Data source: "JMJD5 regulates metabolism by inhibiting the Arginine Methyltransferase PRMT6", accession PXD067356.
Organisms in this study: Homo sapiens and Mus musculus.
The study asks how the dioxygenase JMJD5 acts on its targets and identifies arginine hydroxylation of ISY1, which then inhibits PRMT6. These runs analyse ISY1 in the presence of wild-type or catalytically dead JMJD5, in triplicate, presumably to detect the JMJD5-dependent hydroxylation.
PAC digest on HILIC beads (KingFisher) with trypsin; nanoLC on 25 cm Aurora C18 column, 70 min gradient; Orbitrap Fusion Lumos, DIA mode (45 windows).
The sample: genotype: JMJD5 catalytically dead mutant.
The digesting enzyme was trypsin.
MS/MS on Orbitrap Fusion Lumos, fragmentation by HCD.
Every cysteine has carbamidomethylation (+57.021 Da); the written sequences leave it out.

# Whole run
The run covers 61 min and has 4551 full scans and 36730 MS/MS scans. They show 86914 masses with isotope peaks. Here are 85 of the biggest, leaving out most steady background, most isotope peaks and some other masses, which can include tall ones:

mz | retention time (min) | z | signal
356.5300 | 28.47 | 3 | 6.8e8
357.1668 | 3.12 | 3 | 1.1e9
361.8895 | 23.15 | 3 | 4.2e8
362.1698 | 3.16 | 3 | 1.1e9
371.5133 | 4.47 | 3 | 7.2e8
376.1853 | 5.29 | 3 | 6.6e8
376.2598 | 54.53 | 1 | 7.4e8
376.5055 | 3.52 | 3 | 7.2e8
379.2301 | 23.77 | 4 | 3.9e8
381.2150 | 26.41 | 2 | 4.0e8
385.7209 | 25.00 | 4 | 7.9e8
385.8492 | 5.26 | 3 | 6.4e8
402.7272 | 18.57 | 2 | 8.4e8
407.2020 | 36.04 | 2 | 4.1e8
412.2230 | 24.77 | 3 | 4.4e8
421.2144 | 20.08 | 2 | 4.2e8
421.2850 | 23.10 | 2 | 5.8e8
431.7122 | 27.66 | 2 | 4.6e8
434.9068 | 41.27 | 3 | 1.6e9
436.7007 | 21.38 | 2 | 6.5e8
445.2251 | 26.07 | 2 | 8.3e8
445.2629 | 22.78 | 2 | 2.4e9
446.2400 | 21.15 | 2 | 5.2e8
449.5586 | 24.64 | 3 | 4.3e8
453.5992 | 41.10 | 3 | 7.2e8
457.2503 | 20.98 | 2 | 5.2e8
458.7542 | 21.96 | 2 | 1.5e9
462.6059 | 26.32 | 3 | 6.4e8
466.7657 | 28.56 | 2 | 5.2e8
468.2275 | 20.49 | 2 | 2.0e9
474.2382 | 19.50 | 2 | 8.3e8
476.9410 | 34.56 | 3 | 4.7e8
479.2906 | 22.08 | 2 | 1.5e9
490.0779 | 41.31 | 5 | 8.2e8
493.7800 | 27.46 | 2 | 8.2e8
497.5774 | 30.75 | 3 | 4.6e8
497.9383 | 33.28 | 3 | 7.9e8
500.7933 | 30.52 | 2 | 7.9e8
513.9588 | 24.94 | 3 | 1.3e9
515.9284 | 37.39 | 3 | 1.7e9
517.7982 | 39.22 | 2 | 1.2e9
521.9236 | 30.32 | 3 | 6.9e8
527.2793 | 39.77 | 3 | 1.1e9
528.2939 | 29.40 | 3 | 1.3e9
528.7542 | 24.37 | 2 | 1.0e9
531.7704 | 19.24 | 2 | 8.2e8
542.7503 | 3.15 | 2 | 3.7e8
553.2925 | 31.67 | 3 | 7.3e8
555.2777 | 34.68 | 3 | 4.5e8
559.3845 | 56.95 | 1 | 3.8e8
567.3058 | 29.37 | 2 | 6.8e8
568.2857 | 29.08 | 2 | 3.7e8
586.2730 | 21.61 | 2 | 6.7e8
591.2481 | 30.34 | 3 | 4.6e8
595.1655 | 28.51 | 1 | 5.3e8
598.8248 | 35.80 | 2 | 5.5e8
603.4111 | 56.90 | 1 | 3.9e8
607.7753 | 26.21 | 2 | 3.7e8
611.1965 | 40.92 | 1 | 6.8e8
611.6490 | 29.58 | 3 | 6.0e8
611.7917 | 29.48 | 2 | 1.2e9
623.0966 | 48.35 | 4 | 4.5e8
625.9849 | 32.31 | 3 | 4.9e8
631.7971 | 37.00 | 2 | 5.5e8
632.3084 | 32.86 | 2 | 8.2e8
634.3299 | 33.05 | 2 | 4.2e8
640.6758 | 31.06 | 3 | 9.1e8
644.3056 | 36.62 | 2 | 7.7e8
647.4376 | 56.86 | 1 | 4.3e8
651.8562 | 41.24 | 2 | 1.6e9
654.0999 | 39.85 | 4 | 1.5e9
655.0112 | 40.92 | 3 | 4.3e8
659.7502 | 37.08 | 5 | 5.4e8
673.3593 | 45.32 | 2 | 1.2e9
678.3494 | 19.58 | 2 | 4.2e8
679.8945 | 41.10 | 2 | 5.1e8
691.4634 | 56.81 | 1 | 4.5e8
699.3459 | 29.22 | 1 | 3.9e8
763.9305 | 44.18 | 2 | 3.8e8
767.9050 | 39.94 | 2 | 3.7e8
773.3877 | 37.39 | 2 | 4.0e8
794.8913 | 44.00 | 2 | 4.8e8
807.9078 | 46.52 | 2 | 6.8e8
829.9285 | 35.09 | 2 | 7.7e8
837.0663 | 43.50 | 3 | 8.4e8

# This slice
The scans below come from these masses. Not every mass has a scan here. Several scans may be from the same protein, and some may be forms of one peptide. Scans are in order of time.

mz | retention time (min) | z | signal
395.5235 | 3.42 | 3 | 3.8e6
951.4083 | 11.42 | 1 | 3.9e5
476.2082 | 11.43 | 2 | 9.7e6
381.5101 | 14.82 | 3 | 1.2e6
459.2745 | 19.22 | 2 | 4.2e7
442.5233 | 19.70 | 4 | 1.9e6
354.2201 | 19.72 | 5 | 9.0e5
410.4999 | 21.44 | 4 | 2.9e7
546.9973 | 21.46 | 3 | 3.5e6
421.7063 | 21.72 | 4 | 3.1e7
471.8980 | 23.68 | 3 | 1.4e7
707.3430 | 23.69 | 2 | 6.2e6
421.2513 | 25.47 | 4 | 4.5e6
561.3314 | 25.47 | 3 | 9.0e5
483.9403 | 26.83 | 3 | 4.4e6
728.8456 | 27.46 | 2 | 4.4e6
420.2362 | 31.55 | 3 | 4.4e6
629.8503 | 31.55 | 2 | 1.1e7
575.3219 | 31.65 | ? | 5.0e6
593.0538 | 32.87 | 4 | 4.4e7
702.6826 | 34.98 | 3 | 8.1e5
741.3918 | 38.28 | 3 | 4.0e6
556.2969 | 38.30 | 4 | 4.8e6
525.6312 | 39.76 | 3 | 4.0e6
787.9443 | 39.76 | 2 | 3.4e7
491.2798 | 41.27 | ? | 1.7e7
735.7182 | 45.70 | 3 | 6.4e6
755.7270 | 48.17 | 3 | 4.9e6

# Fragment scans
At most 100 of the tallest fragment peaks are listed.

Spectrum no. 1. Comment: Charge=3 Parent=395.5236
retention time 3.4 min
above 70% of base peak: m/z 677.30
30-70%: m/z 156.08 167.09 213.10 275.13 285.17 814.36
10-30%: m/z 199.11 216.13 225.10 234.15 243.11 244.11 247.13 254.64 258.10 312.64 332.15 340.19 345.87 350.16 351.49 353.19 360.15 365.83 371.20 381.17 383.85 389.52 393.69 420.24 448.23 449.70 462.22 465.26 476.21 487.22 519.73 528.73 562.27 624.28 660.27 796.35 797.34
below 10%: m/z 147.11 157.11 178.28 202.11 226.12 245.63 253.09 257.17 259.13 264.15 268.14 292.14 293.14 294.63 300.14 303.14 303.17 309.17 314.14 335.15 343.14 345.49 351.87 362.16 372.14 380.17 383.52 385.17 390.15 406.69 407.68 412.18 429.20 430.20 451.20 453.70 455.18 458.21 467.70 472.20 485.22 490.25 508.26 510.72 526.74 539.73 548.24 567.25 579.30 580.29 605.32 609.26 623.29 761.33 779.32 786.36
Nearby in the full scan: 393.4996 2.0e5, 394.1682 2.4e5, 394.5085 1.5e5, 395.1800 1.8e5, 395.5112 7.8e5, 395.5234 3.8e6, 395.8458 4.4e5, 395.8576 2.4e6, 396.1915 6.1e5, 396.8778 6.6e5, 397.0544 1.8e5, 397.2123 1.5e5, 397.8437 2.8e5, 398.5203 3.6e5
Fragment matches: [(677.30, "b5"), (814.36, "b6"), (285.17, "b2"), (371.20, "y3"), (254.64, "y4++"), (448.23, "b3"), (234.15, "y2"), (519.73, "b8++"), (660.27, "b5-NH3"), (797.34, "b6-NH3"), (389.52, "precursor-H2O+++"), (562.27, "b4"), (796.35, "b6-H2O"), (353.19, "y3-H2O"), (420.24, "a3"), (476.21, "b7++"), (216.13, "y2-H2O"), (147.11, "y1"), (508.26, "y4"), (510.72, "b8-H2O++"), (623.29, "y5"), (257.17, "a2"), (407.68, "b6++"), (268.14, "b2-NH3"), (390.15, "internal-DHH"), (786.36, "a6"), (245.63, "y4-H2O++"), (490.25, "y4-H2O"), (362.16, "internal-HHS"), (467.70, "b7-NH3++"), (303.14, "y5-H2O++")]
First choice: RQYNDHHSK - 99%
From: Fanconi anemia group J protein (BRIP1, Q9BX63)

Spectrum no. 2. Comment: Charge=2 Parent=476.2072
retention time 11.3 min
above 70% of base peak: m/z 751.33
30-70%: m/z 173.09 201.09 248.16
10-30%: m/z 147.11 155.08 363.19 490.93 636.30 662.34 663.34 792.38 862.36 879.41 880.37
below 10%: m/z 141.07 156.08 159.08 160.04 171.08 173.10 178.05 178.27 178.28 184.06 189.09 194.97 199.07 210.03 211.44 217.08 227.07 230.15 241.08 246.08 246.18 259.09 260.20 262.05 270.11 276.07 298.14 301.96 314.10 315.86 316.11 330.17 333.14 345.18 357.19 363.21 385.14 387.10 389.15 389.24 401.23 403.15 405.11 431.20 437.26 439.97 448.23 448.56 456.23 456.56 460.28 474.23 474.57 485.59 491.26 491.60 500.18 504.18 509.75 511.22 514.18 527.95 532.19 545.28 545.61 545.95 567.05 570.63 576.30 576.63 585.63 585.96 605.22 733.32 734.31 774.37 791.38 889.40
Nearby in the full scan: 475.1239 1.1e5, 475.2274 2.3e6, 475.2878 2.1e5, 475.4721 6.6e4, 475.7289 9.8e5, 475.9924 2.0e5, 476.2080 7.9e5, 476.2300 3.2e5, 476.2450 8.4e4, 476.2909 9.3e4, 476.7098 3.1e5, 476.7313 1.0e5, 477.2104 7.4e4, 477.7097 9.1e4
Fragment matches: [(751.33, "y6"), (173.09, "a2"), (248.16, "y2"), (201.09, "b2"), (363.19, "y3"), (636.30, "y5"), (880.37, "y7"), (147.11, "y1"), (862.36, "y7-H2O"), (276.07, "internal-DC"), (316.11, "b3"), (504.18, "internal-DCID"), (217.08, "internal-DT"), (387.10, "internal-EDC-H2O"), (733.32, "y6-H2O"), (389.15, "internal-DCI"), (189.09, "internal-DT-CO"), (199.07, "internal-DT-H2O"), (230.15, "y2-H2O"), (345.18, "y3-H2O"), (405.11, "internal-EDC"), (330.17, "internal-IDT")]
First choice: AEDCIDTK - 99%
From: Fanconi anemia group J protein (BRIP1, Q9BX63)
Probable second peptide in the scan: ASESDAEIK (2+), giving b2 159.08, y2 260.20, y3 389.24, y4 460.28, y6 662.34, y7 791.38

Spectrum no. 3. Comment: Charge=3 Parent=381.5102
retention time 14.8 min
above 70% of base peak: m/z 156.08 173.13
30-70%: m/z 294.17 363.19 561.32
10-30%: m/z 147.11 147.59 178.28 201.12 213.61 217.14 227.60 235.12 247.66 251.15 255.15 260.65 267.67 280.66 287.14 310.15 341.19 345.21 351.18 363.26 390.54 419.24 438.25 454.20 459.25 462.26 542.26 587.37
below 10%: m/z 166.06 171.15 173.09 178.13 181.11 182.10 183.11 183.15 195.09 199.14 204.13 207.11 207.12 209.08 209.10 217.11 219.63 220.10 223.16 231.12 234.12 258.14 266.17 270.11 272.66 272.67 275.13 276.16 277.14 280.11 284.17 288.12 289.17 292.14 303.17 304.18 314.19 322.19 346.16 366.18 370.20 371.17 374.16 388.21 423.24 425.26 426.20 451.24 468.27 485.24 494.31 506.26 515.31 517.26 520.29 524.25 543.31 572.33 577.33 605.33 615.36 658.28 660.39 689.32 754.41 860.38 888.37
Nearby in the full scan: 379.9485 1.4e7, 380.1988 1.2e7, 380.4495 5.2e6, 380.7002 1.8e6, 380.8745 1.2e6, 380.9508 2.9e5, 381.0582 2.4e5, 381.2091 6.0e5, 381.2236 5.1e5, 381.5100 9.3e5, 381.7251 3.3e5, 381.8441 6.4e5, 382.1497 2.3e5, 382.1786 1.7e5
Fragment matches: [(156.08, "y1"), (294.17, "b2"), (454.20, "b3"), (255.15, "y2"), (227.60, "b3++"), (542.26, "y5"), (147.59, "b2++"), (888.37, "b7"), (266.17, "a2"), (371.17, "b6-H2O++"), (276.16, "b2-H2O"), (524.25, "y5-H2O"), (426.20, "a3"), (860.38, "a7"), (277.14, "b2-NH3"), (270.11, "internal-GTE-H2O"), (366.18, "y3-H2O"), (485.24, "y4"), (689.32, "y6"), (288.12, "internal-GTE"), (658.28, "b5")]
First choice: RHCFGTEVH - 99%
From: Fanconi anemia group J protein (BRIP1, Q9BX63)

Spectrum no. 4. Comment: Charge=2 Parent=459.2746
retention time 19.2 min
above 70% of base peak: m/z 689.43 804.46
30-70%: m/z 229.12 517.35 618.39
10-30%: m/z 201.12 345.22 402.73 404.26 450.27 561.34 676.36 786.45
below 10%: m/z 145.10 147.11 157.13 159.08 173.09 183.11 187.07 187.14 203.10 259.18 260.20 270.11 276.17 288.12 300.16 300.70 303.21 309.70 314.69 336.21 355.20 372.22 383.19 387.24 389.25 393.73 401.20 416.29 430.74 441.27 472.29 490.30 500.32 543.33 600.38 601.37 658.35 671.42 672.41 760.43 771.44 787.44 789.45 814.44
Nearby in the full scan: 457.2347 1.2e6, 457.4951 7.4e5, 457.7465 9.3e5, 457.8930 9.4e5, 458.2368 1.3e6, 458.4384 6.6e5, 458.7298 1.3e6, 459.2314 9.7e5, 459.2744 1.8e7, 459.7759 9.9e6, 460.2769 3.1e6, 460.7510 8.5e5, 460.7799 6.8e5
Fragment matches: [(804.46, "y7"), (689.43, "y6"), (229.12, "b2"), (618.39, "y5"), (517.35, "y4"), (345.22, "y6++"), (402.73, "y7++"), (201.12, "a2"), (404.26, "y3"), (450.27, "precursor-H2O++"), (786.45, "y7-H2O"), (300.16, "b3"), (336.21, "y6-H2O++"), (309.70, "y5++"), (393.73, "y7-H2O++"), (671.42, "y6-H2O"), (383.19, "b4-H2O"), (787.44, "y7-NH3"), (672.41, "y6-NH3"), (401.20, "b4"), (147.11, "y1"), (288.12, "internal-DAT"), (173.09, "internal-AT"), (303.21, "y2"), (159.08, "internal-DA-CO"), (771.44, "b7"), (270.11, "internal-DAT-H2O"), (600.38, "y5-H2O"), (145.10, "internal-AT-CO"), (300.70, "y5-H2O++"), (601.37, "y5-NH3"), (187.07, "internal-DA"), (259.18, "y4++"), (387.24, "y3-NH3"), (500.32, "y4-NH3"), (472.29, "internal-TLTR")]
First choice: IDATLTRK - 99%
From: Fanconi anemia group J protein (BRIP1, Q9BX63)

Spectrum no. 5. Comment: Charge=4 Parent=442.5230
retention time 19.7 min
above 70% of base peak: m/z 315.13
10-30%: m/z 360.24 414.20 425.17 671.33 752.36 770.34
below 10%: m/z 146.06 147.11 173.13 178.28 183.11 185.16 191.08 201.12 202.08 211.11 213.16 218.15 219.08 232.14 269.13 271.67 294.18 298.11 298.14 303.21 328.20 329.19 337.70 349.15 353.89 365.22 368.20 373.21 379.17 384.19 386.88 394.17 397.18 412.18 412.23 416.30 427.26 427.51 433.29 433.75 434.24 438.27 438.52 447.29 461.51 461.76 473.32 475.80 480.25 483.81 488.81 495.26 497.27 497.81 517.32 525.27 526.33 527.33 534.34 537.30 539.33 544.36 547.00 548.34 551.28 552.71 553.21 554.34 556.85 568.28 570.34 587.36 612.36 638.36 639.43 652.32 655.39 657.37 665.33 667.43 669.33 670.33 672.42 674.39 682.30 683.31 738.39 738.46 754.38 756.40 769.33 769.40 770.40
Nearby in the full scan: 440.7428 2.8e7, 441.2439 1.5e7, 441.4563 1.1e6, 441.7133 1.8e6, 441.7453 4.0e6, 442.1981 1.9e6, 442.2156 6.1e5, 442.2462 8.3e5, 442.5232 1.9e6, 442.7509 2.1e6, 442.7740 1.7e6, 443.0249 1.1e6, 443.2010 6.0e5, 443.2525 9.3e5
Fragment matches: [(438.27, "precursor-NH3++++"), (544.36, "y4"), (539.33, "b9-H2O++"), (497.81, "b8++"), (447.29, "b7++"), (548.34, "b9++"), (438.52, "precursor-NH3++++ M+1"), (147.11, "y1"), (416.30, "y3"), (488.81, "b8-H2O++"), (612.36, "b10++"), (655.39, "y5-NH3"), (672.42, "y5"), (547.00, "y13+++"), (527.33, "y4-NH3"), (303.21, "y2"), (328.20, "y5-NH3++")]
First choice: KRIRPLETTQQIRK - 90%
From: Fanconi anemia group J protein (BRIP1, Q9BX63)

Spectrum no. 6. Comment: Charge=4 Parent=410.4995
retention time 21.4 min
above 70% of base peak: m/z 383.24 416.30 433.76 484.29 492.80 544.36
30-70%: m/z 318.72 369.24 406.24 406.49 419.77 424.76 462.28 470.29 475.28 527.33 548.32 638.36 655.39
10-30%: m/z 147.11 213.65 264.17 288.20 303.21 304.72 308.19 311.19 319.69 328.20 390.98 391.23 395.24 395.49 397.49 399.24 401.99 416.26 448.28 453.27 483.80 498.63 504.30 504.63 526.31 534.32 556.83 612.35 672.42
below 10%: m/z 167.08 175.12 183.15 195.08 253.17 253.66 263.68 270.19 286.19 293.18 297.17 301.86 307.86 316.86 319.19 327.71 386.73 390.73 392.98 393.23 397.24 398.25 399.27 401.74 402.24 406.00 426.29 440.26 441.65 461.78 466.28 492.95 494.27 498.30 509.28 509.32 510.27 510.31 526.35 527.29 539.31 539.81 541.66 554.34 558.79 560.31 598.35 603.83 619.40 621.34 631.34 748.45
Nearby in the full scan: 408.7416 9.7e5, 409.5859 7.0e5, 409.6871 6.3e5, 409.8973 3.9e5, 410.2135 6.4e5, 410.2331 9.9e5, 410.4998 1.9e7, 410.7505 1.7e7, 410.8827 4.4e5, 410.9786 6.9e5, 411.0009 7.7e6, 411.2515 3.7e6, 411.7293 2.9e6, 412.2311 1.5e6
Against scan 5, the neutral mass is about 128.09 Da lighter. Recurring here: that scan's y1, y2, y3, y4 and y5. Shifted by that mass, divided by the ion's charge: that scan's b7++ to 383.24 (b6++ here), b8++ to 433.76 (b7++ here), b9++ to 484.29 (b8++ here), b10++ to 548.32 (b9++ here).
Fragment matches: [(383.24, "b6++"), (544.36, "y4"), (433.76, "b7++"), (484.29, "b8++"), (416.30, "y3"), (406.49, "precursor-NH3++++ M+1"), (475.28, "b8-H2O++"), (548.32, "b9++"), (406.24, "precursor-NH3++++"), (424.76, "b7-H2O++"), (655.39, "y5-NH3"), (318.72, "b5++"), (527.33, "y4-NH3"), (303.21, "y2"), (672.42, "y5"), (328.20, "y5-NH3++"), (498.63, "b12+++ M+1"), (213.65, "b3++"), (612.35, "b10++"), (147.11, "y1"), (264.17, "y4-NH3++"), (619.40, "b5-NH3"), (286.19, "y2-NH3"), (498.30, "b12+++"), (398.25, "internal-QIR"), (270.19, "b2"), (175.12, "b4+++"), (748.45, "b6-NH3"), (253.17, "b2-NH3"), (526.35, "y4-H2O"), (598.35, "y10-H2O++"), (399.27, "y3-NH3"), (406.00, "precursor-H2O++++"), (539.81, "b9-H2O++ M+1"), (539.31, "b9-H2O++"), (253.66, "b4-NH3++"), (603.83, "b10-NH3++")]
First choice: RIRPLETTQQIRK - 99%
From: Fanconi anemia group J protein (BRIP1, Q9BX63)

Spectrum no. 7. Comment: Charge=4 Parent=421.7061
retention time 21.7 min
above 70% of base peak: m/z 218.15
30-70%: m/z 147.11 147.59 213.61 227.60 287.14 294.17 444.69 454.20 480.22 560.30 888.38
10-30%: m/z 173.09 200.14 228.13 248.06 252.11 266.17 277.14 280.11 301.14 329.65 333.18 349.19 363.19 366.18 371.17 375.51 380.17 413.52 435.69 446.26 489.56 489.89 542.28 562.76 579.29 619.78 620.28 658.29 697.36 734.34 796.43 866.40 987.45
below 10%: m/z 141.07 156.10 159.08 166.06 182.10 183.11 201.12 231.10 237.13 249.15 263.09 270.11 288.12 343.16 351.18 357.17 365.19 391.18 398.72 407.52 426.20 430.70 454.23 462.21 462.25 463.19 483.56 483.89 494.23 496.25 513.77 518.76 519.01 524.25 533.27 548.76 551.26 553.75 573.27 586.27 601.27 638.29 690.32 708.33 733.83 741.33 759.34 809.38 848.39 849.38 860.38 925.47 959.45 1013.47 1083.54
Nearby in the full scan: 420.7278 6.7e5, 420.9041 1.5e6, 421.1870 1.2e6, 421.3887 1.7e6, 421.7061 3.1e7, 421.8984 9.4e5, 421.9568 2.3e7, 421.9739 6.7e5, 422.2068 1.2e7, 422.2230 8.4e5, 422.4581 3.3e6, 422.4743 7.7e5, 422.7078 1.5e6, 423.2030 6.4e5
Relative to scan 3, the neutral mass is about 541.29 Da heavier. The peaks in common include scan 3's b2, b2++, b3, b3++, b5 and b7. Shifted by that mass: scan 3's y1 to 697.36 (y6 here), y2 to 796.43 (y7 here), y5 to 1083.54 (y10 here).
Fragment matches: [(218.15, "y2"), (294.17, "b2"), (454.20, "b3"), (888.38, "b7"), (227.60, "b3++"), (480.22, "internal-EVHN"), (147.11, "y1"), (560.30, "y5"), (444.69, "b7++"), (147.59, "b2++"), (697.36, "y6"), (371.17, "b6-H2O++"), (987.45, "b8"), (200.14, "y2-H2O"), (413.52, "b10+++"), (435.69, "b7-H2O++"), (329.65, "b5++"), (333.18, "y3"), (542.28, "y10++"), (366.18, "internal-EVH"), (349.19, "y6++"), (375.51, "b9+++"), (252.11, "internal-HN"), (620.28, "b10++ M+1"), (266.17, "a2"), (658.29, "b5"), (619.78, "b10++"), (562.76, "b9++"), (277.14, "b2-NH3"), (380.17, "b6++"), (446.26, "y4"), (489.89, "b12+++ M+1"), (301.14, "b4++"), (796.43, "y7"), (228.13, "internal-NL"), (734.34, "b12++ M+1"), (489.56, "b12+++"), (201.12, "y2-NH3"), (270.11, "internal-GTE-H2O"), (733.83, "b12++"), (237.13, "internal-VH"), (759.34, "b6"), (741.33, "b6-H2O"), (398.72, "y7++"), (494.23, "b8++"), (426.20, "a3"), (343.16, "internal-NLD"), (573.27, "a4"), (601.27, "b4"), (860.38, "a7"), (231.10, "internal-TE"), (351.18, "internal-VHN"), (141.07, "internal-GT-H2O"), (533.27, "y10-H2O++"), (925.47, "y8"), (959.45, "a8"), (159.08, "internal-GT"), (365.19, "internal-HNL"), (288.12, "internal-GTE"), (1083.54, "y10"), (513.77, "y9++"), (454.23, "y8-H2O++"), (553.75, "b9-H2O++")]
First choice: RHCFGTEVHNLDAK - 99%
From: Fanconi anemia group J protein (BRIP1, Q9BX63)

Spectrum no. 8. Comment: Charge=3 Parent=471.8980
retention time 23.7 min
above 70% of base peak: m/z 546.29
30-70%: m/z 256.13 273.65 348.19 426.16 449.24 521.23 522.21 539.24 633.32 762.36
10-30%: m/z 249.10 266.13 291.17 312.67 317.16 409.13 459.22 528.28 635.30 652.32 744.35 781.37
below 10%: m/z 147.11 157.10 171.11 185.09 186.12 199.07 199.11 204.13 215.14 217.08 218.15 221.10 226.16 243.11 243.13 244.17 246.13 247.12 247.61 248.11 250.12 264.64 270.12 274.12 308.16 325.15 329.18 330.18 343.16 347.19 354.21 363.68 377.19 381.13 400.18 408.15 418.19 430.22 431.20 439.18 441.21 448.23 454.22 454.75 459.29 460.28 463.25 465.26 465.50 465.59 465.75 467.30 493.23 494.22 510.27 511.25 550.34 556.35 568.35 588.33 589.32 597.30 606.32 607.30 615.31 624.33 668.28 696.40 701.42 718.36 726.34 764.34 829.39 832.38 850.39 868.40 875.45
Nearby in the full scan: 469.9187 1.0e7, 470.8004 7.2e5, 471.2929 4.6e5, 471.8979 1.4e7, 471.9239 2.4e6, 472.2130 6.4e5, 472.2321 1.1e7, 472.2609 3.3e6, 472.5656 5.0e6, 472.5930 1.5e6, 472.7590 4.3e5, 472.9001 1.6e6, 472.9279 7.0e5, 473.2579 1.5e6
Fragment matches: [(546.29, "y6"), (273.65, "y6++"), (633.32, "y7"), (539.24, "b4"), (449.24, "y5"), (522.21, "b4-NH3"), (762.36, "y8"), (348.19, "y4"), (521.23, "b4-H2O"), (426.16, "b3"), (409.13, "b3-NH3"), (652.32, "b5"), (744.35, "y8-H2O"), (528.28, "y6-H2O"), (781.37, "b6"), (266.13, "b2"), (635.30, "b5-NH3"), (317.16, "y7++"), (249.10, "b2-NH3"), (291.17, "y3"), (408.15, "b3-H2O"), (615.31, "y7-H2O"), (248.11, "b2-H2O"), (308.16, "y7-H2O++"), (204.13, "y2"), (764.34, "b6-NH3"), (243.13, "internal-LE"), (147.11, "y1"), (199.07, "internal-ES-H2O"), (624.33, "a5"), (850.39, "b7-H2O"), (246.13, "internal-CL-CO"), (343.16, "internal-SPTG"), (157.10, "internal-SP-CO"), (171.11, "internal-PT-CO"), (868.40, "b7"), (185.09, "internal-SP"), (199.11, "internal-PT"), (274.12, "internal-CL"), (270.12, "b4++"), (186.12, "y2-H2O"), (511.25, "a4"), (264.64, "y6-H2O++"), (217.08, "internal-ES"), (330.18, "y4-H2O"), (875.45, "y9"), (215.14, "internal-LE-CO"), (400.18, "internal-PTGSG")]
First choice: QHCLLESPTGSGK - 99%
From: Fanconi anemia group J protein (BRIP1, Q9BX63)
Probable second peptide in the scan: KPQLTQEELEAK (3+), giving y2 218.15, b2 226.16, y3 347.19, b3 354.21, y4 460.28, b4 467.30, b5 568.35, y5 589.32, b6 696.40, y6 718.36

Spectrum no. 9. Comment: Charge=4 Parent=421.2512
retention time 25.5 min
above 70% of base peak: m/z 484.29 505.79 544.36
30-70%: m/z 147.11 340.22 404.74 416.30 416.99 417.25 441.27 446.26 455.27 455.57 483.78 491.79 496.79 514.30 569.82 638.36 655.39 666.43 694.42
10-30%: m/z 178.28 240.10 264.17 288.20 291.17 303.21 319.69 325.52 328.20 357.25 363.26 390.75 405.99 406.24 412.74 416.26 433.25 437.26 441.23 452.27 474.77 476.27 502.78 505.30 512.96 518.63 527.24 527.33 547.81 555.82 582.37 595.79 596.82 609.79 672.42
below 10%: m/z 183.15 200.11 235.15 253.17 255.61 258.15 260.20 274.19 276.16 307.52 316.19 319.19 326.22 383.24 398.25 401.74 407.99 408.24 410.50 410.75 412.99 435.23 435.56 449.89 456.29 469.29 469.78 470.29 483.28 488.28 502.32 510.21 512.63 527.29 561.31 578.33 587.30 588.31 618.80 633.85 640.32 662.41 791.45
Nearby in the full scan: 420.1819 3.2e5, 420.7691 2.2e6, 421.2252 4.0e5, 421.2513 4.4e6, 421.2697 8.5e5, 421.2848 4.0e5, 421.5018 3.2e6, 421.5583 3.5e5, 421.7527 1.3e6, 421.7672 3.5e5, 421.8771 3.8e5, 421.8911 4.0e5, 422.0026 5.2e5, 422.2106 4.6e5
Relative to scan 6, the neutral mass is about 43.01 Da heavier. The peaks in common include that scan's y1, y2, y3, y4 and y5. Moved by the same mass, divided by the ion's charge: that scan's b3++ to 235.15, b5++ to 340.22, b6++ to 404.74, b7++ to 455.27, b8++ to 505.79.
Fragment matches: [(544.36, "y4"), (505.79, "b8++"), (455.27, "b7++"), (404.74, "b6++"), (147.11, "y1"), (416.30, "y3"), (416.99, "precursor-NH3++++"), (496.79, "b8-H2O++"), (569.82, "b9++"), (446.26, "b7-H2O++"), (655.39, "y5-NH3"), (340.22, "b5++"), (417.25, "precursor-NH3++++ M+1"), (303.21, "y2"), (527.33, "y4-NH3"), (672.42, "y5"), (328.20, "y5-NH3++"), (512.96, "b12+++ M+1"), (264.17, "y4-NH3++"), (441.23, "internal-PLET"), (452.27, "b3-NH3"), (633.85, "b10++"), (512.63, "b12+++"), (561.31, "b9-NH3++"), (398.25, "internal-QIR"), (235.15, "b3++"), (200.11, "b1"), (791.45, "b6-NH3"), (662.41, "b5-NH3")]
First choice: (carb)-RIRPLETTQQIRK - 85%
From: Fanconi anemia group J protein (BRIP1, Q9BX63)

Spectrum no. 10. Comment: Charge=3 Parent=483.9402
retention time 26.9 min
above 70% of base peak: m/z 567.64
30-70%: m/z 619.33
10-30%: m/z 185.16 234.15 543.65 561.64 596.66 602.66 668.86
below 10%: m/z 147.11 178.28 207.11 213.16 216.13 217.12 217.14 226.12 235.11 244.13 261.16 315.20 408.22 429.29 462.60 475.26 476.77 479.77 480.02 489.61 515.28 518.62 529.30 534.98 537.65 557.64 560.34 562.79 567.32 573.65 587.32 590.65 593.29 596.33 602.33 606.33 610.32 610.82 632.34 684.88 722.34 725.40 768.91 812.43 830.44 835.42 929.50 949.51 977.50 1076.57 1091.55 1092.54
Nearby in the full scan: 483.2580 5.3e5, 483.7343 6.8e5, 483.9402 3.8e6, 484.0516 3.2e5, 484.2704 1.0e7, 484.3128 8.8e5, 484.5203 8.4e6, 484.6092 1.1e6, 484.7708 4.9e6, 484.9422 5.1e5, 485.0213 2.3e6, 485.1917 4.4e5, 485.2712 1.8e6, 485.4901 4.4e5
Fragment matches: [(619.33, "y11++"), (668.86, "y12++"), (185.16, "a2"), (147.11, "y1"), (213.16, "b2"), (562.79, "y10++"), (261.16, "y2"), (610.82, "y11-NH3++"), (606.33, "y5"), (610.32, "y11-H2O++"), (408.22, "y3"), (244.13, "y2-NH3")]
First choice: IVISRSTSPTFNK - 99%
From: Fanconi anemia group J protein (BRIP1, Q9BX63)

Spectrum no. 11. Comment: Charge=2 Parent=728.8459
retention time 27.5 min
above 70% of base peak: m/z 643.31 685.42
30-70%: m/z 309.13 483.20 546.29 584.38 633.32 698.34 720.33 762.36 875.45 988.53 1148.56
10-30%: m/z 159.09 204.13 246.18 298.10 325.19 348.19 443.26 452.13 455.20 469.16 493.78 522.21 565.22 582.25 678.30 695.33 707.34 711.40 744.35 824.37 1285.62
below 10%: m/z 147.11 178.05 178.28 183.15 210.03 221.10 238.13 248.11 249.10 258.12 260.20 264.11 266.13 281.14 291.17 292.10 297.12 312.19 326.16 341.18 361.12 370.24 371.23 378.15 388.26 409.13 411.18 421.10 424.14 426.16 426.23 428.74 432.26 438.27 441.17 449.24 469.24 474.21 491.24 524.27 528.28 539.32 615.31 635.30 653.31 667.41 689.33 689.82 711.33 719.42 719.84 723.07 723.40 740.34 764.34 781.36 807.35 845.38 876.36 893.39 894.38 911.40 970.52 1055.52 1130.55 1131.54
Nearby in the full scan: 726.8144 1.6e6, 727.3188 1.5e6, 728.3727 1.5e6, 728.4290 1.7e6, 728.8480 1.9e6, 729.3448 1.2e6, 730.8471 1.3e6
Relative to scan 8, this peptide measures about 43.01 Da heavier. Shared peaks include that scan's y2, y3, y4, y5, y6, y7, y8 and y9. Shifted by that mass: that scan's b2 to 309.13, b3 to 469.16, b4 to 582.25, b5 to 695.33, b6 to 824.37.
Fragment matches: [(643.31, "y12++"), (1148.56, "y11"), (720.33, "precursor-NH3++"), (988.53, "y10"), (875.45, "y9"), (633.32, "y7"), (546.29, "y6"), (762.36, "y8"), (309.13, "b2"), (469.16, "b3"), (582.25, "b4"), (452.13, "b3-NH3"), (695.33, "b5"), (348.19, "y4"), (824.37, "b6"), (204.13, "y2"), (565.22, "b4-NH3"), (744.35, "y8-H2O"), (298.10, "internal-HC"), (1285.62, "y12"), (678.30, "b5-NH3"), (292.10, "b2-NH3"), (147.11, "y1"), (291.17, "y3"), (807.35, "b6-NH3"), (911.40, "b7"), (719.84, "precursor-H2O++"), (441.17, "a3"), (893.39, "b7-H2O"), (894.38, "b7-NH3"), (615.31, "y7-H2O"), (528.28, "y6-H2O"), (449.24, "y5"), (524.27, "internal-HCLL"), (1131.54, "y11-NH3"), (1130.55, "y11-H2O"), (411.18, "internal-HCL"), (970.52, "y10-H2O"), (281.14, "a2")]
First choice: (carb)-QHCLLESPTGSGK - 55%
From: Fanconi anemia group J protein (BRIP1, Q9BX63), if the peptide is right

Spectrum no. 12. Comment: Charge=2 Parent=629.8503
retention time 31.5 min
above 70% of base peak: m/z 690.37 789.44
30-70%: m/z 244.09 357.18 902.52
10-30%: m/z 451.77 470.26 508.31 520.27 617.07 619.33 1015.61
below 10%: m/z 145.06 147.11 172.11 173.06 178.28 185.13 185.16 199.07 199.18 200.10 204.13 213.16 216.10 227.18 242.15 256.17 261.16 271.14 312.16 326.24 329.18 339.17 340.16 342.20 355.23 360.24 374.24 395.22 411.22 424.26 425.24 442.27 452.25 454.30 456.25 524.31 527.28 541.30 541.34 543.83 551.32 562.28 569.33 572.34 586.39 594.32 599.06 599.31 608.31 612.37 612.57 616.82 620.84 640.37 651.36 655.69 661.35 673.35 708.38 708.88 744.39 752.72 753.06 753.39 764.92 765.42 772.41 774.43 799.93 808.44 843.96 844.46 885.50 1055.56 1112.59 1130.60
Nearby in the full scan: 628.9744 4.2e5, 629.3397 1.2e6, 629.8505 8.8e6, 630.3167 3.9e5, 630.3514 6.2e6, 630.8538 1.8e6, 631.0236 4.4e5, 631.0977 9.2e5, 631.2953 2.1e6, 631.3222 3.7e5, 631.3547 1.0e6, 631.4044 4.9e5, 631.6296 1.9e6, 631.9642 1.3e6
Fragment matches: [(789.44, "y7"), (690.37, "y6"), (902.52, "y8"), (244.09, "b3"), (357.18, "b4"), (470.26, "b5"), (619.33, "y5"), (508.31, "y9++"), (520.27, "y4"), (451.77, "y8++"), (1015.61, "y9"), (442.27, "a5"), (572.34, "y11++"), (173.06, "b2"), (569.33, "b6"), (329.18, "a4"), (395.22, "y7++"), (640.37, "b7"), (216.10, "a3"), (620.84, "precursor-H2O++"), (242.15, "internal-GAL"), (772.41, "y7-NH3"), (543.83, "y10++"), (673.35, "y6-NH3"), (227.18, "internal-LL"), (541.34, "a6"), (339.17, "b4-H2O"), (355.23, "internal-GALL"), (885.50, "y8-NH3"), (360.24, "y3"), (199.18, "internal-LL-CO"), (452.25, "b5-H2O"), (185.16, "internal-LV-CO"), (1055.56, "b10"), (213.16, "internal-LV"), (204.13, "y2"), (145.06, "a2"), (147.11, "y1"), (612.37, "a7"), (1112.59, "b11"), (326.24, "internal-LLV"), (551.32, "b6-H2O"), (185.13, "internal-AL")]
First choice: DGALLVAVCRGK - 99%
From: Fanconi anemia group J protein (BRIP1, Q9BX63)

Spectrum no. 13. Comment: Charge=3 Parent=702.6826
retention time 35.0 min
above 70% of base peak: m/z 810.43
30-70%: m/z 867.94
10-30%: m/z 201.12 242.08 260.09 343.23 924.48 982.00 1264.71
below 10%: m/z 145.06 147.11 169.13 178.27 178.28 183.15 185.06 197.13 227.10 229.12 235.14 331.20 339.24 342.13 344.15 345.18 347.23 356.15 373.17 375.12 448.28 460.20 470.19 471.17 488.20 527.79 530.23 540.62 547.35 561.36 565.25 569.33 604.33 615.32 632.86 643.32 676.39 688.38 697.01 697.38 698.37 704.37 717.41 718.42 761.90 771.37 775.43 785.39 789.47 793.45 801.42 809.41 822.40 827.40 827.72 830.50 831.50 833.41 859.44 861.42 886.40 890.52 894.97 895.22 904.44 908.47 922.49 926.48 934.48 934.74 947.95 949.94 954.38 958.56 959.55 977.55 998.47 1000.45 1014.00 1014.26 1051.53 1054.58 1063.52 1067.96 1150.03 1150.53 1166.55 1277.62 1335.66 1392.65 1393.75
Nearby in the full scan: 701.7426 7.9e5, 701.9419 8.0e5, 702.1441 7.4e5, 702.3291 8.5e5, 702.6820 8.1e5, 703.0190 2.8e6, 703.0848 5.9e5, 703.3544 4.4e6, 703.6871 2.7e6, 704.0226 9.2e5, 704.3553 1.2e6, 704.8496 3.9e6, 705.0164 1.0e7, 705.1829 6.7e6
Fragment matches: [(643.32, "b5"), (977.55, "y9"), (676.39, "y6"), (147.11, "y1"), (530.23, "b4"), (771.37, "b6"), (890.52, "y8"), (886.40, "b7"), (789.47, "y7"), (565.25, "b9++"), (615.32, "a5"), (448.28, "y4"), (547.35, "y5"), (347.23, "y3"), (1000.45, "b8"), (1335.66, "y12")]
First choice: (carb)-DRTNIQDNESTLEVTSLK - 35%
From: Fanconi anemia group J protein (BRIP1, Q9BX63), if the peptide is right

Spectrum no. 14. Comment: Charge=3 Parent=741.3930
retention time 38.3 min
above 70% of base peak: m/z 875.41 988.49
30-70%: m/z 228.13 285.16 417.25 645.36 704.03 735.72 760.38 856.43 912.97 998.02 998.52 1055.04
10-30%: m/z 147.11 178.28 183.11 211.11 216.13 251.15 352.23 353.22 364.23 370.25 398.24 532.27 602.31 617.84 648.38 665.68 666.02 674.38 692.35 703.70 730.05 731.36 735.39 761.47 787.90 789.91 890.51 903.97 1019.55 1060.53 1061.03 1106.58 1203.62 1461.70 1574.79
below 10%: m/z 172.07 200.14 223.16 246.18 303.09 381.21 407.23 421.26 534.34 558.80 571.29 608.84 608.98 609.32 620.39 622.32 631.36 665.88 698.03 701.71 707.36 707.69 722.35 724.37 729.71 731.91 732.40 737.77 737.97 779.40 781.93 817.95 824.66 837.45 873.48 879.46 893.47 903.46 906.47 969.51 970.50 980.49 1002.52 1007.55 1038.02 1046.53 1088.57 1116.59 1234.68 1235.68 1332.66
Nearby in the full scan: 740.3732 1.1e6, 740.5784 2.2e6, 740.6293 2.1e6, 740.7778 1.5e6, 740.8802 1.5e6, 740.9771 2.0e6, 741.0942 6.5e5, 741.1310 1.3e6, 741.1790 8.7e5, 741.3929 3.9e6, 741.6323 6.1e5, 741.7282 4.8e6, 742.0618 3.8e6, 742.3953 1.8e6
Fragment matches: [(875.41, "y8"), (988.49, "y9"), (998.52, "y18++ M+1"), (912.97, "y16++"), (285.16, "b3"), (856.43, "y15++"), (998.02, "y18++"), (417.25, "y4"), (735.72, "precursor-NH3+++"), (760.38, "y7"), (228.13, "b2"), (704.03, "y19+++ M+1"), (1055.04, "y19++"), (645.36, "y6"), (666.02, "y18+++ M+1"), (787.90, "y14++"), (648.38, "b6"), (251.15, "internal-LH"), (532.27, "y5"), (1019.55, "b9"), (703.70, "y19+++"), (398.24, "b4"), (1461.70, "y13"), (147.11, "y1"), (1106.58, "b10"), (602.31, "y11++"), (370.25, "a4"), (761.47, "b7"), (216.13, "internal-SK"), (665.68, "y18+++"), (731.36, "y13++"), (1574.79, "y14"), (903.97, "y16-H2O++"), (674.38, "b12++"), (211.11, "b2-NH3"), (617.84, "b11++"), (364.23, "internal-ILH"), (735.39, "precursor-H2O+++"), (1203.62, "y11"), (890.51, "b8"), (1235.68, "b11 M+1"), (246.18, "y2"), (1332.66, "y12"), (223.16, "internal-LH-CO"), (558.80, "y10++"), (1088.57, "b10-H2O"), (837.45, "b15-NH3++"), (1234.68, "b11"), (620.39, "a6"), (381.21, "b4-NH3"), (969.51, "y17++"), (903.46, "b16++"), (1116.59, "y10"), (200.14, "a2"), (1002.52, "b9-NH3"), (980.49, "b18-NH3++"), (172.07, "internal-NG"), (1046.53, "y19-NH3++"), (421.26, "internal-GILH"), (631.36, "b6-NH3"), (722.35, "y13-H2O++"), (731.91, "b13++"), (608.84, "b11-H2O++"), (873.48, "b8-NH3")]
First choice: LNGILHIEESKIDDIDGNVK - 99%
From: Fanconi anemia group J protein (BRIP1, Q9BX63)

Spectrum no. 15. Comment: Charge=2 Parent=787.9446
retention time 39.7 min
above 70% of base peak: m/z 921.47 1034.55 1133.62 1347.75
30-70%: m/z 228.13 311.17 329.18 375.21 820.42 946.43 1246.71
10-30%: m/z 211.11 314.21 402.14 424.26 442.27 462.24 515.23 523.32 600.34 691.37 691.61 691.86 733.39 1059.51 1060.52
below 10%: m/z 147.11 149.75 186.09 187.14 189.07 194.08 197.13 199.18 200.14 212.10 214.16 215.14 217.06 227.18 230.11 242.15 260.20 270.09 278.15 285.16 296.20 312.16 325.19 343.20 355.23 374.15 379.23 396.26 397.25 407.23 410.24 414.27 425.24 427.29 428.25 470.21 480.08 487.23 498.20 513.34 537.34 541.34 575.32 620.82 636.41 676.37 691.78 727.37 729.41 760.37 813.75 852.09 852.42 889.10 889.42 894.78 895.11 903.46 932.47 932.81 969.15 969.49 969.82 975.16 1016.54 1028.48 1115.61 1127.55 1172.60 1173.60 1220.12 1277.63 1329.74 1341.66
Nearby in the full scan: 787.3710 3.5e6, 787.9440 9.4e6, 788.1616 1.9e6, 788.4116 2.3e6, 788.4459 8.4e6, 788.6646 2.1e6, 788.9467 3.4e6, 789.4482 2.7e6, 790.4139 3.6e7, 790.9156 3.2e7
Fragment matches: [(1133.62, "y11"), (1034.55, "y10"), (1347.75, "y13"), (921.47, "y9"), (228.13, "b2"), (329.18, "b3"), (375.21, "y3"), (311.17, "b3-H2O"), (820.42, "y8"), (1246.71, "y12"), (462.24, "y4"), (424.26, "b4-H2O"), (733.39, "y7"), (211.11, "b2-NH3"), (442.27, "b4"), (314.21, "internal-TIV"), (523.32, "b5-H2O"), (215.14, "internal-TI"), (187.14, "internal-TI-CO"), (147.11, "y1"), (1115.61, "y11-H2O"), (1329.74, "y13-H2O"), (541.34, "b5"), (1016.54, "y10-H2O"), (676.37, "y6"), (296.20, "internal-TIV-H2O"), (575.32, "y5"), (200.14, "a2"), (414.27, "a4"), (212.10, "internal-QT-H2O"), (903.46, "y9-H2O"), (230.11, "internal-QT"), (729.41, "y14-H2O++"), (197.13, "internal-TI-H2O"), (312.16, "b3-NH3"), (425.24, "b4-NH3"), (343.20, "internal-QTI"), (325.19, "internal-QTI-H2O"), (636.41, "b6-H2O"), (427.29, "internal-TIVL"), (278.15, "y2"), (513.34, "a5")]
First choice: VQTIVLTSGTLSPMK - 99%
From: Fanconi anemia group J protein (BRIP1, Q9BX63)

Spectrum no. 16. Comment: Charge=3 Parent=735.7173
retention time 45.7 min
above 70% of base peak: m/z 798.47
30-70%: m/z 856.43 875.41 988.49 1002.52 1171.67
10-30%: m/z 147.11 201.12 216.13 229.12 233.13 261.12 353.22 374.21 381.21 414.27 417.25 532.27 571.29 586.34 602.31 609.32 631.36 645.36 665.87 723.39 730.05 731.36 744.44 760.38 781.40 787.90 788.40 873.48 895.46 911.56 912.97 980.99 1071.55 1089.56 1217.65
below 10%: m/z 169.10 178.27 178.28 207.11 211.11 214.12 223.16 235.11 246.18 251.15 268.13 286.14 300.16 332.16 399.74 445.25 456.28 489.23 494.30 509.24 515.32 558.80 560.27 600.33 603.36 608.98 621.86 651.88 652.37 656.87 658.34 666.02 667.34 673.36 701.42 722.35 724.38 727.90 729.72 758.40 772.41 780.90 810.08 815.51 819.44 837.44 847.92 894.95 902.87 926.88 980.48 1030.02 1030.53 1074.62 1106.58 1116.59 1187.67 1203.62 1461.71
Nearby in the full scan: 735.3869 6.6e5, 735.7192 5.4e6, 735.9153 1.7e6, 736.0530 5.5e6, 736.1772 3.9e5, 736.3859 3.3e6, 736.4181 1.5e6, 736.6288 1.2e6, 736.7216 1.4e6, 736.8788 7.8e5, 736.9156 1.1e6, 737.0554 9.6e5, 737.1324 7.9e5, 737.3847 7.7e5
Relative to scan 14, the neutral mass is about 17.03 Da lighter. Recurring here: that scan's y10++, y11, y11++, y13, y13++, y14++, y15++ and y16++. Shifted by that mass: scan 14's b2 to 211.11, b3 to 268.13, b4 to 381.21, b6 to 631.36, b7 to 744.44.
Fragment matches: [(875.41, "y8"), (988.49, "y9"), (1002.52, "b9"), (856.43, "y15++"), (631.36, "b6"), (381.21, "b4"), (1089.56, "b10"), (417.25, "y4"), (760.38, "y7"), (229.12, "internal-ID"), (645.36, "y6"), (201.12, "internal-ID-CO"), (353.22, "a4"), (788.40, "y14++ M+1"), (912.97, "y16++"), (787.90, "y14++"), (873.48, "b8"), (532.27, "y5"), (723.39, "b13++"), (730.05, "precursor-NH3+++"), (744.44, "b7"), (1071.55, "b10-H2O"), (602.31, "y11++"), (1217.65, "b11"), (147.11, "y1"), (216.13, "internal-SK"), (781.40, "b14++ M+1"), (980.99, "b18++ M+1"), (731.36, "y13++"), (895.46, "b16++ M+1"), (665.87, "b12++"), (780.90, "b14++"), (251.15, "internal-LH"), (980.48, "b18++"), (729.72, "precursor-H2O+++"), (656.87, "b12-H2O++"), (894.95, "b16++"), (603.36, "a6"), (246.18, "y2"), (211.11, "b2"), (223.16, "internal-LH-CO"), (837.44, "b15++"), (1461.71, "y13"), (268.13, "b3"), (1030.53, "b19++ M+1"), (558.80, "y10++"), (600.33, "b11-H2O++"), (494.30, "b5"), (286.14, "internal-IDG"), (214.12, "internal-NV"), (722.35, "y13-H2O++"), (1203.62, "y11"), (1030.02, "b19++"), (509.24, "internal-HIEE"), (847.92, "y15-NH3++"), (1116.59, "y10")]
First choice: LN(-nh3)GILHIEESKIDDIDGNVK - 70%
From: Fanconi anemia group J protein (BRIP1, Q9BX63), if the peptide is right

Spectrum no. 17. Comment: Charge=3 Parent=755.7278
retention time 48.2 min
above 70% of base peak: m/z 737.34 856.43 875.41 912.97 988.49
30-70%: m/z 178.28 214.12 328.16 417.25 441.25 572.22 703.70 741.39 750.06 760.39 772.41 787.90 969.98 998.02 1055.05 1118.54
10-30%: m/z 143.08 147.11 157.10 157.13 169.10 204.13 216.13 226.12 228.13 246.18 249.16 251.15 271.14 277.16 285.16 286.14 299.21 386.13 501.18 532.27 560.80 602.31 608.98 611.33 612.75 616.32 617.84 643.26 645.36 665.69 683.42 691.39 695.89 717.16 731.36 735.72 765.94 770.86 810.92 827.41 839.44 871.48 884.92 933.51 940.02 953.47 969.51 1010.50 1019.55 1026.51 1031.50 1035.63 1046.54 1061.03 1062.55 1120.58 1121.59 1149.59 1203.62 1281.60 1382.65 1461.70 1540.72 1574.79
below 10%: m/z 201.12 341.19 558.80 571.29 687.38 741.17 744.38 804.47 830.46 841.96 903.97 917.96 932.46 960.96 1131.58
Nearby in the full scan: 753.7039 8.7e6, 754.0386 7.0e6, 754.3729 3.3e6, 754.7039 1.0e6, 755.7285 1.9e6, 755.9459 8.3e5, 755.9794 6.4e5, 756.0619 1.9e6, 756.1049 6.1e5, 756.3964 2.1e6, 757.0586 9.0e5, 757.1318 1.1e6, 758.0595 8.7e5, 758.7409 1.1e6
Relative to scan 14, the neutral mass is about 43.00 Da heavier. Shared peaks include scan 14's y14++, y15++, y16++, y17++, y18++, y18+++, y19++ and y19+++. Moved by the same mass: that scan's b2 to 271.14, b3 to 328.16, b4 to 441.25, b6 to 691.39, b7 to 804.47.
Fragment matches: [(912.97, "y16++"), (875.41, "y8"), (856.43, "y15++"), (988.49, "y9"), (328.16, "b3"), (1055.05, "y19++"), (998.02, "y18++"), (750.06, "precursor-NH3+++"), (703.70, "y19+++"), (214.12, "internal-NV"), (787.90, "y14++"), (417.25, "y4"), (760.39, "y7"), (441.25, "b4"), (1062.55, "b9"), (1121.59, "a10"), (645.36, "y6"), (147.11, "y1"), (602.31, "y11++"), (665.69, "y18+++"), (271.14, "b2"), (286.14, "internal-IDG"), (285.16, "internal-NGI"), (1046.54, "y19-NH3++"), (1461.70, "y13"), (731.36, "y13++"), (532.27, "y5"), (157.10, "b1"), (969.51, "y17++"), (691.39, "b6"), (1010.50, "b18++"), (810.92, "b14++"), (216.13, "internal-SK"), (1149.59, "b10"), (1203.62, "y11"), (251.15, "internal-LH"), (1574.79, "y14"), (246.18, "y2"), (695.89, "b12++"), (933.51, "b8"), (903.97, "y16-H2O++"), (558.80, "y10++"), (1131.58, "b10-H2O"), (804.47, "b7")]
First choice: (carb)-LNGILHIEESKIDDIDGNVK - 60%
From: Fanconi anemia group J protein (BRIP1, Q9BX63), if the peptide is right

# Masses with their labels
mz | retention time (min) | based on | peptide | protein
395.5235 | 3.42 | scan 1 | RQYNDHHSK | BRIP1
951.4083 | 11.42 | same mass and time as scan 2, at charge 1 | AEDCIDTK | BRIP1
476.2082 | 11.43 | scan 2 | AEDCIDTK | BRIP1
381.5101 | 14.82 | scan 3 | RHCFGTEVH | BRIP1
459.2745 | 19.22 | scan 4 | IDATLTRK | BRIP1
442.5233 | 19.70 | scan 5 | KRIRPLETTQQIRK | BRIP1
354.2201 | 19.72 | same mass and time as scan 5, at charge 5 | KRIRPLETTQQIRK | BRIP1
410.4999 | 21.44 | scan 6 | RIRPLETTQQIRK | BRIP1
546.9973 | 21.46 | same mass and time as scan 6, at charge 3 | RIRPLETTQQIRK | BRIP1
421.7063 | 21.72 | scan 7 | RHCFGTEVHNLDAK | BRIP1
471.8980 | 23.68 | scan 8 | QHCLLESPTGSGK | BRIP1
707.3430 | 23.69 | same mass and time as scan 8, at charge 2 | QHCLLESPTGSGK | BRIP1
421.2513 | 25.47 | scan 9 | (carb)-RIRPLETTQQIRK | BRIP1
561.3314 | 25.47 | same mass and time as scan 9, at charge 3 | (carb)-RIRPLETTQQIRK | BRIP1
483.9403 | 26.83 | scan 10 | IVISRSTSPTFNK | BRIP1
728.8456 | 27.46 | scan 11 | (carb)-QHCLLESPTGSGK (uncertain) | BRIP1, if the peptide is right
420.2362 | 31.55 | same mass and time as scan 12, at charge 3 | DGALLVAVCRGK | BRIP1
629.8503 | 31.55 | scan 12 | DGALLVAVCRGK | BRIP1
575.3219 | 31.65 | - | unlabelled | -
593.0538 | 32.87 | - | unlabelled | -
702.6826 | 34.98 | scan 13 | (carb)-DRTNIQDNESTLEVTSLK (only a guess) | BRIP1, if the peptide is right
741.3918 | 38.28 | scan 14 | LNGILHIEESKIDDIDGNVK | BRIP1
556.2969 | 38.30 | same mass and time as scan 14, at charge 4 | LNGILHIEESKIDDIDGNVK | BRIP1
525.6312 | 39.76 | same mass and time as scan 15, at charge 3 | VQTIVLTSGTLSPMK | BRIP1
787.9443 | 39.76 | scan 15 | VQTIVLTSGTLSPMK | BRIP1
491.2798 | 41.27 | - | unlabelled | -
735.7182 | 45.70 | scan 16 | LN(-nh3)GILHIEESKIDDIDGNVK (uncertain) | BRIP1, if the peptide is right
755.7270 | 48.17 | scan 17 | (carb)-LNGILHIEESKIDDIDGNVK (uncertain) | BRIP1, if the peptide is right

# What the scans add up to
- Scans 1, 2, 3, 4, 5, 6, 7, 8, 9, 10, 12, 14 and 15: 12 peptides of Fanconi anemia group J protein (BRIP1, Q9BX63). These scans cover residues 40-52, 159-186, 607-621, 753-764, 798-806, 983-995, 1079-1086 and 1187-1214 of its 1249 residues. Scans 11, 13, 16 and 17 may belong here too.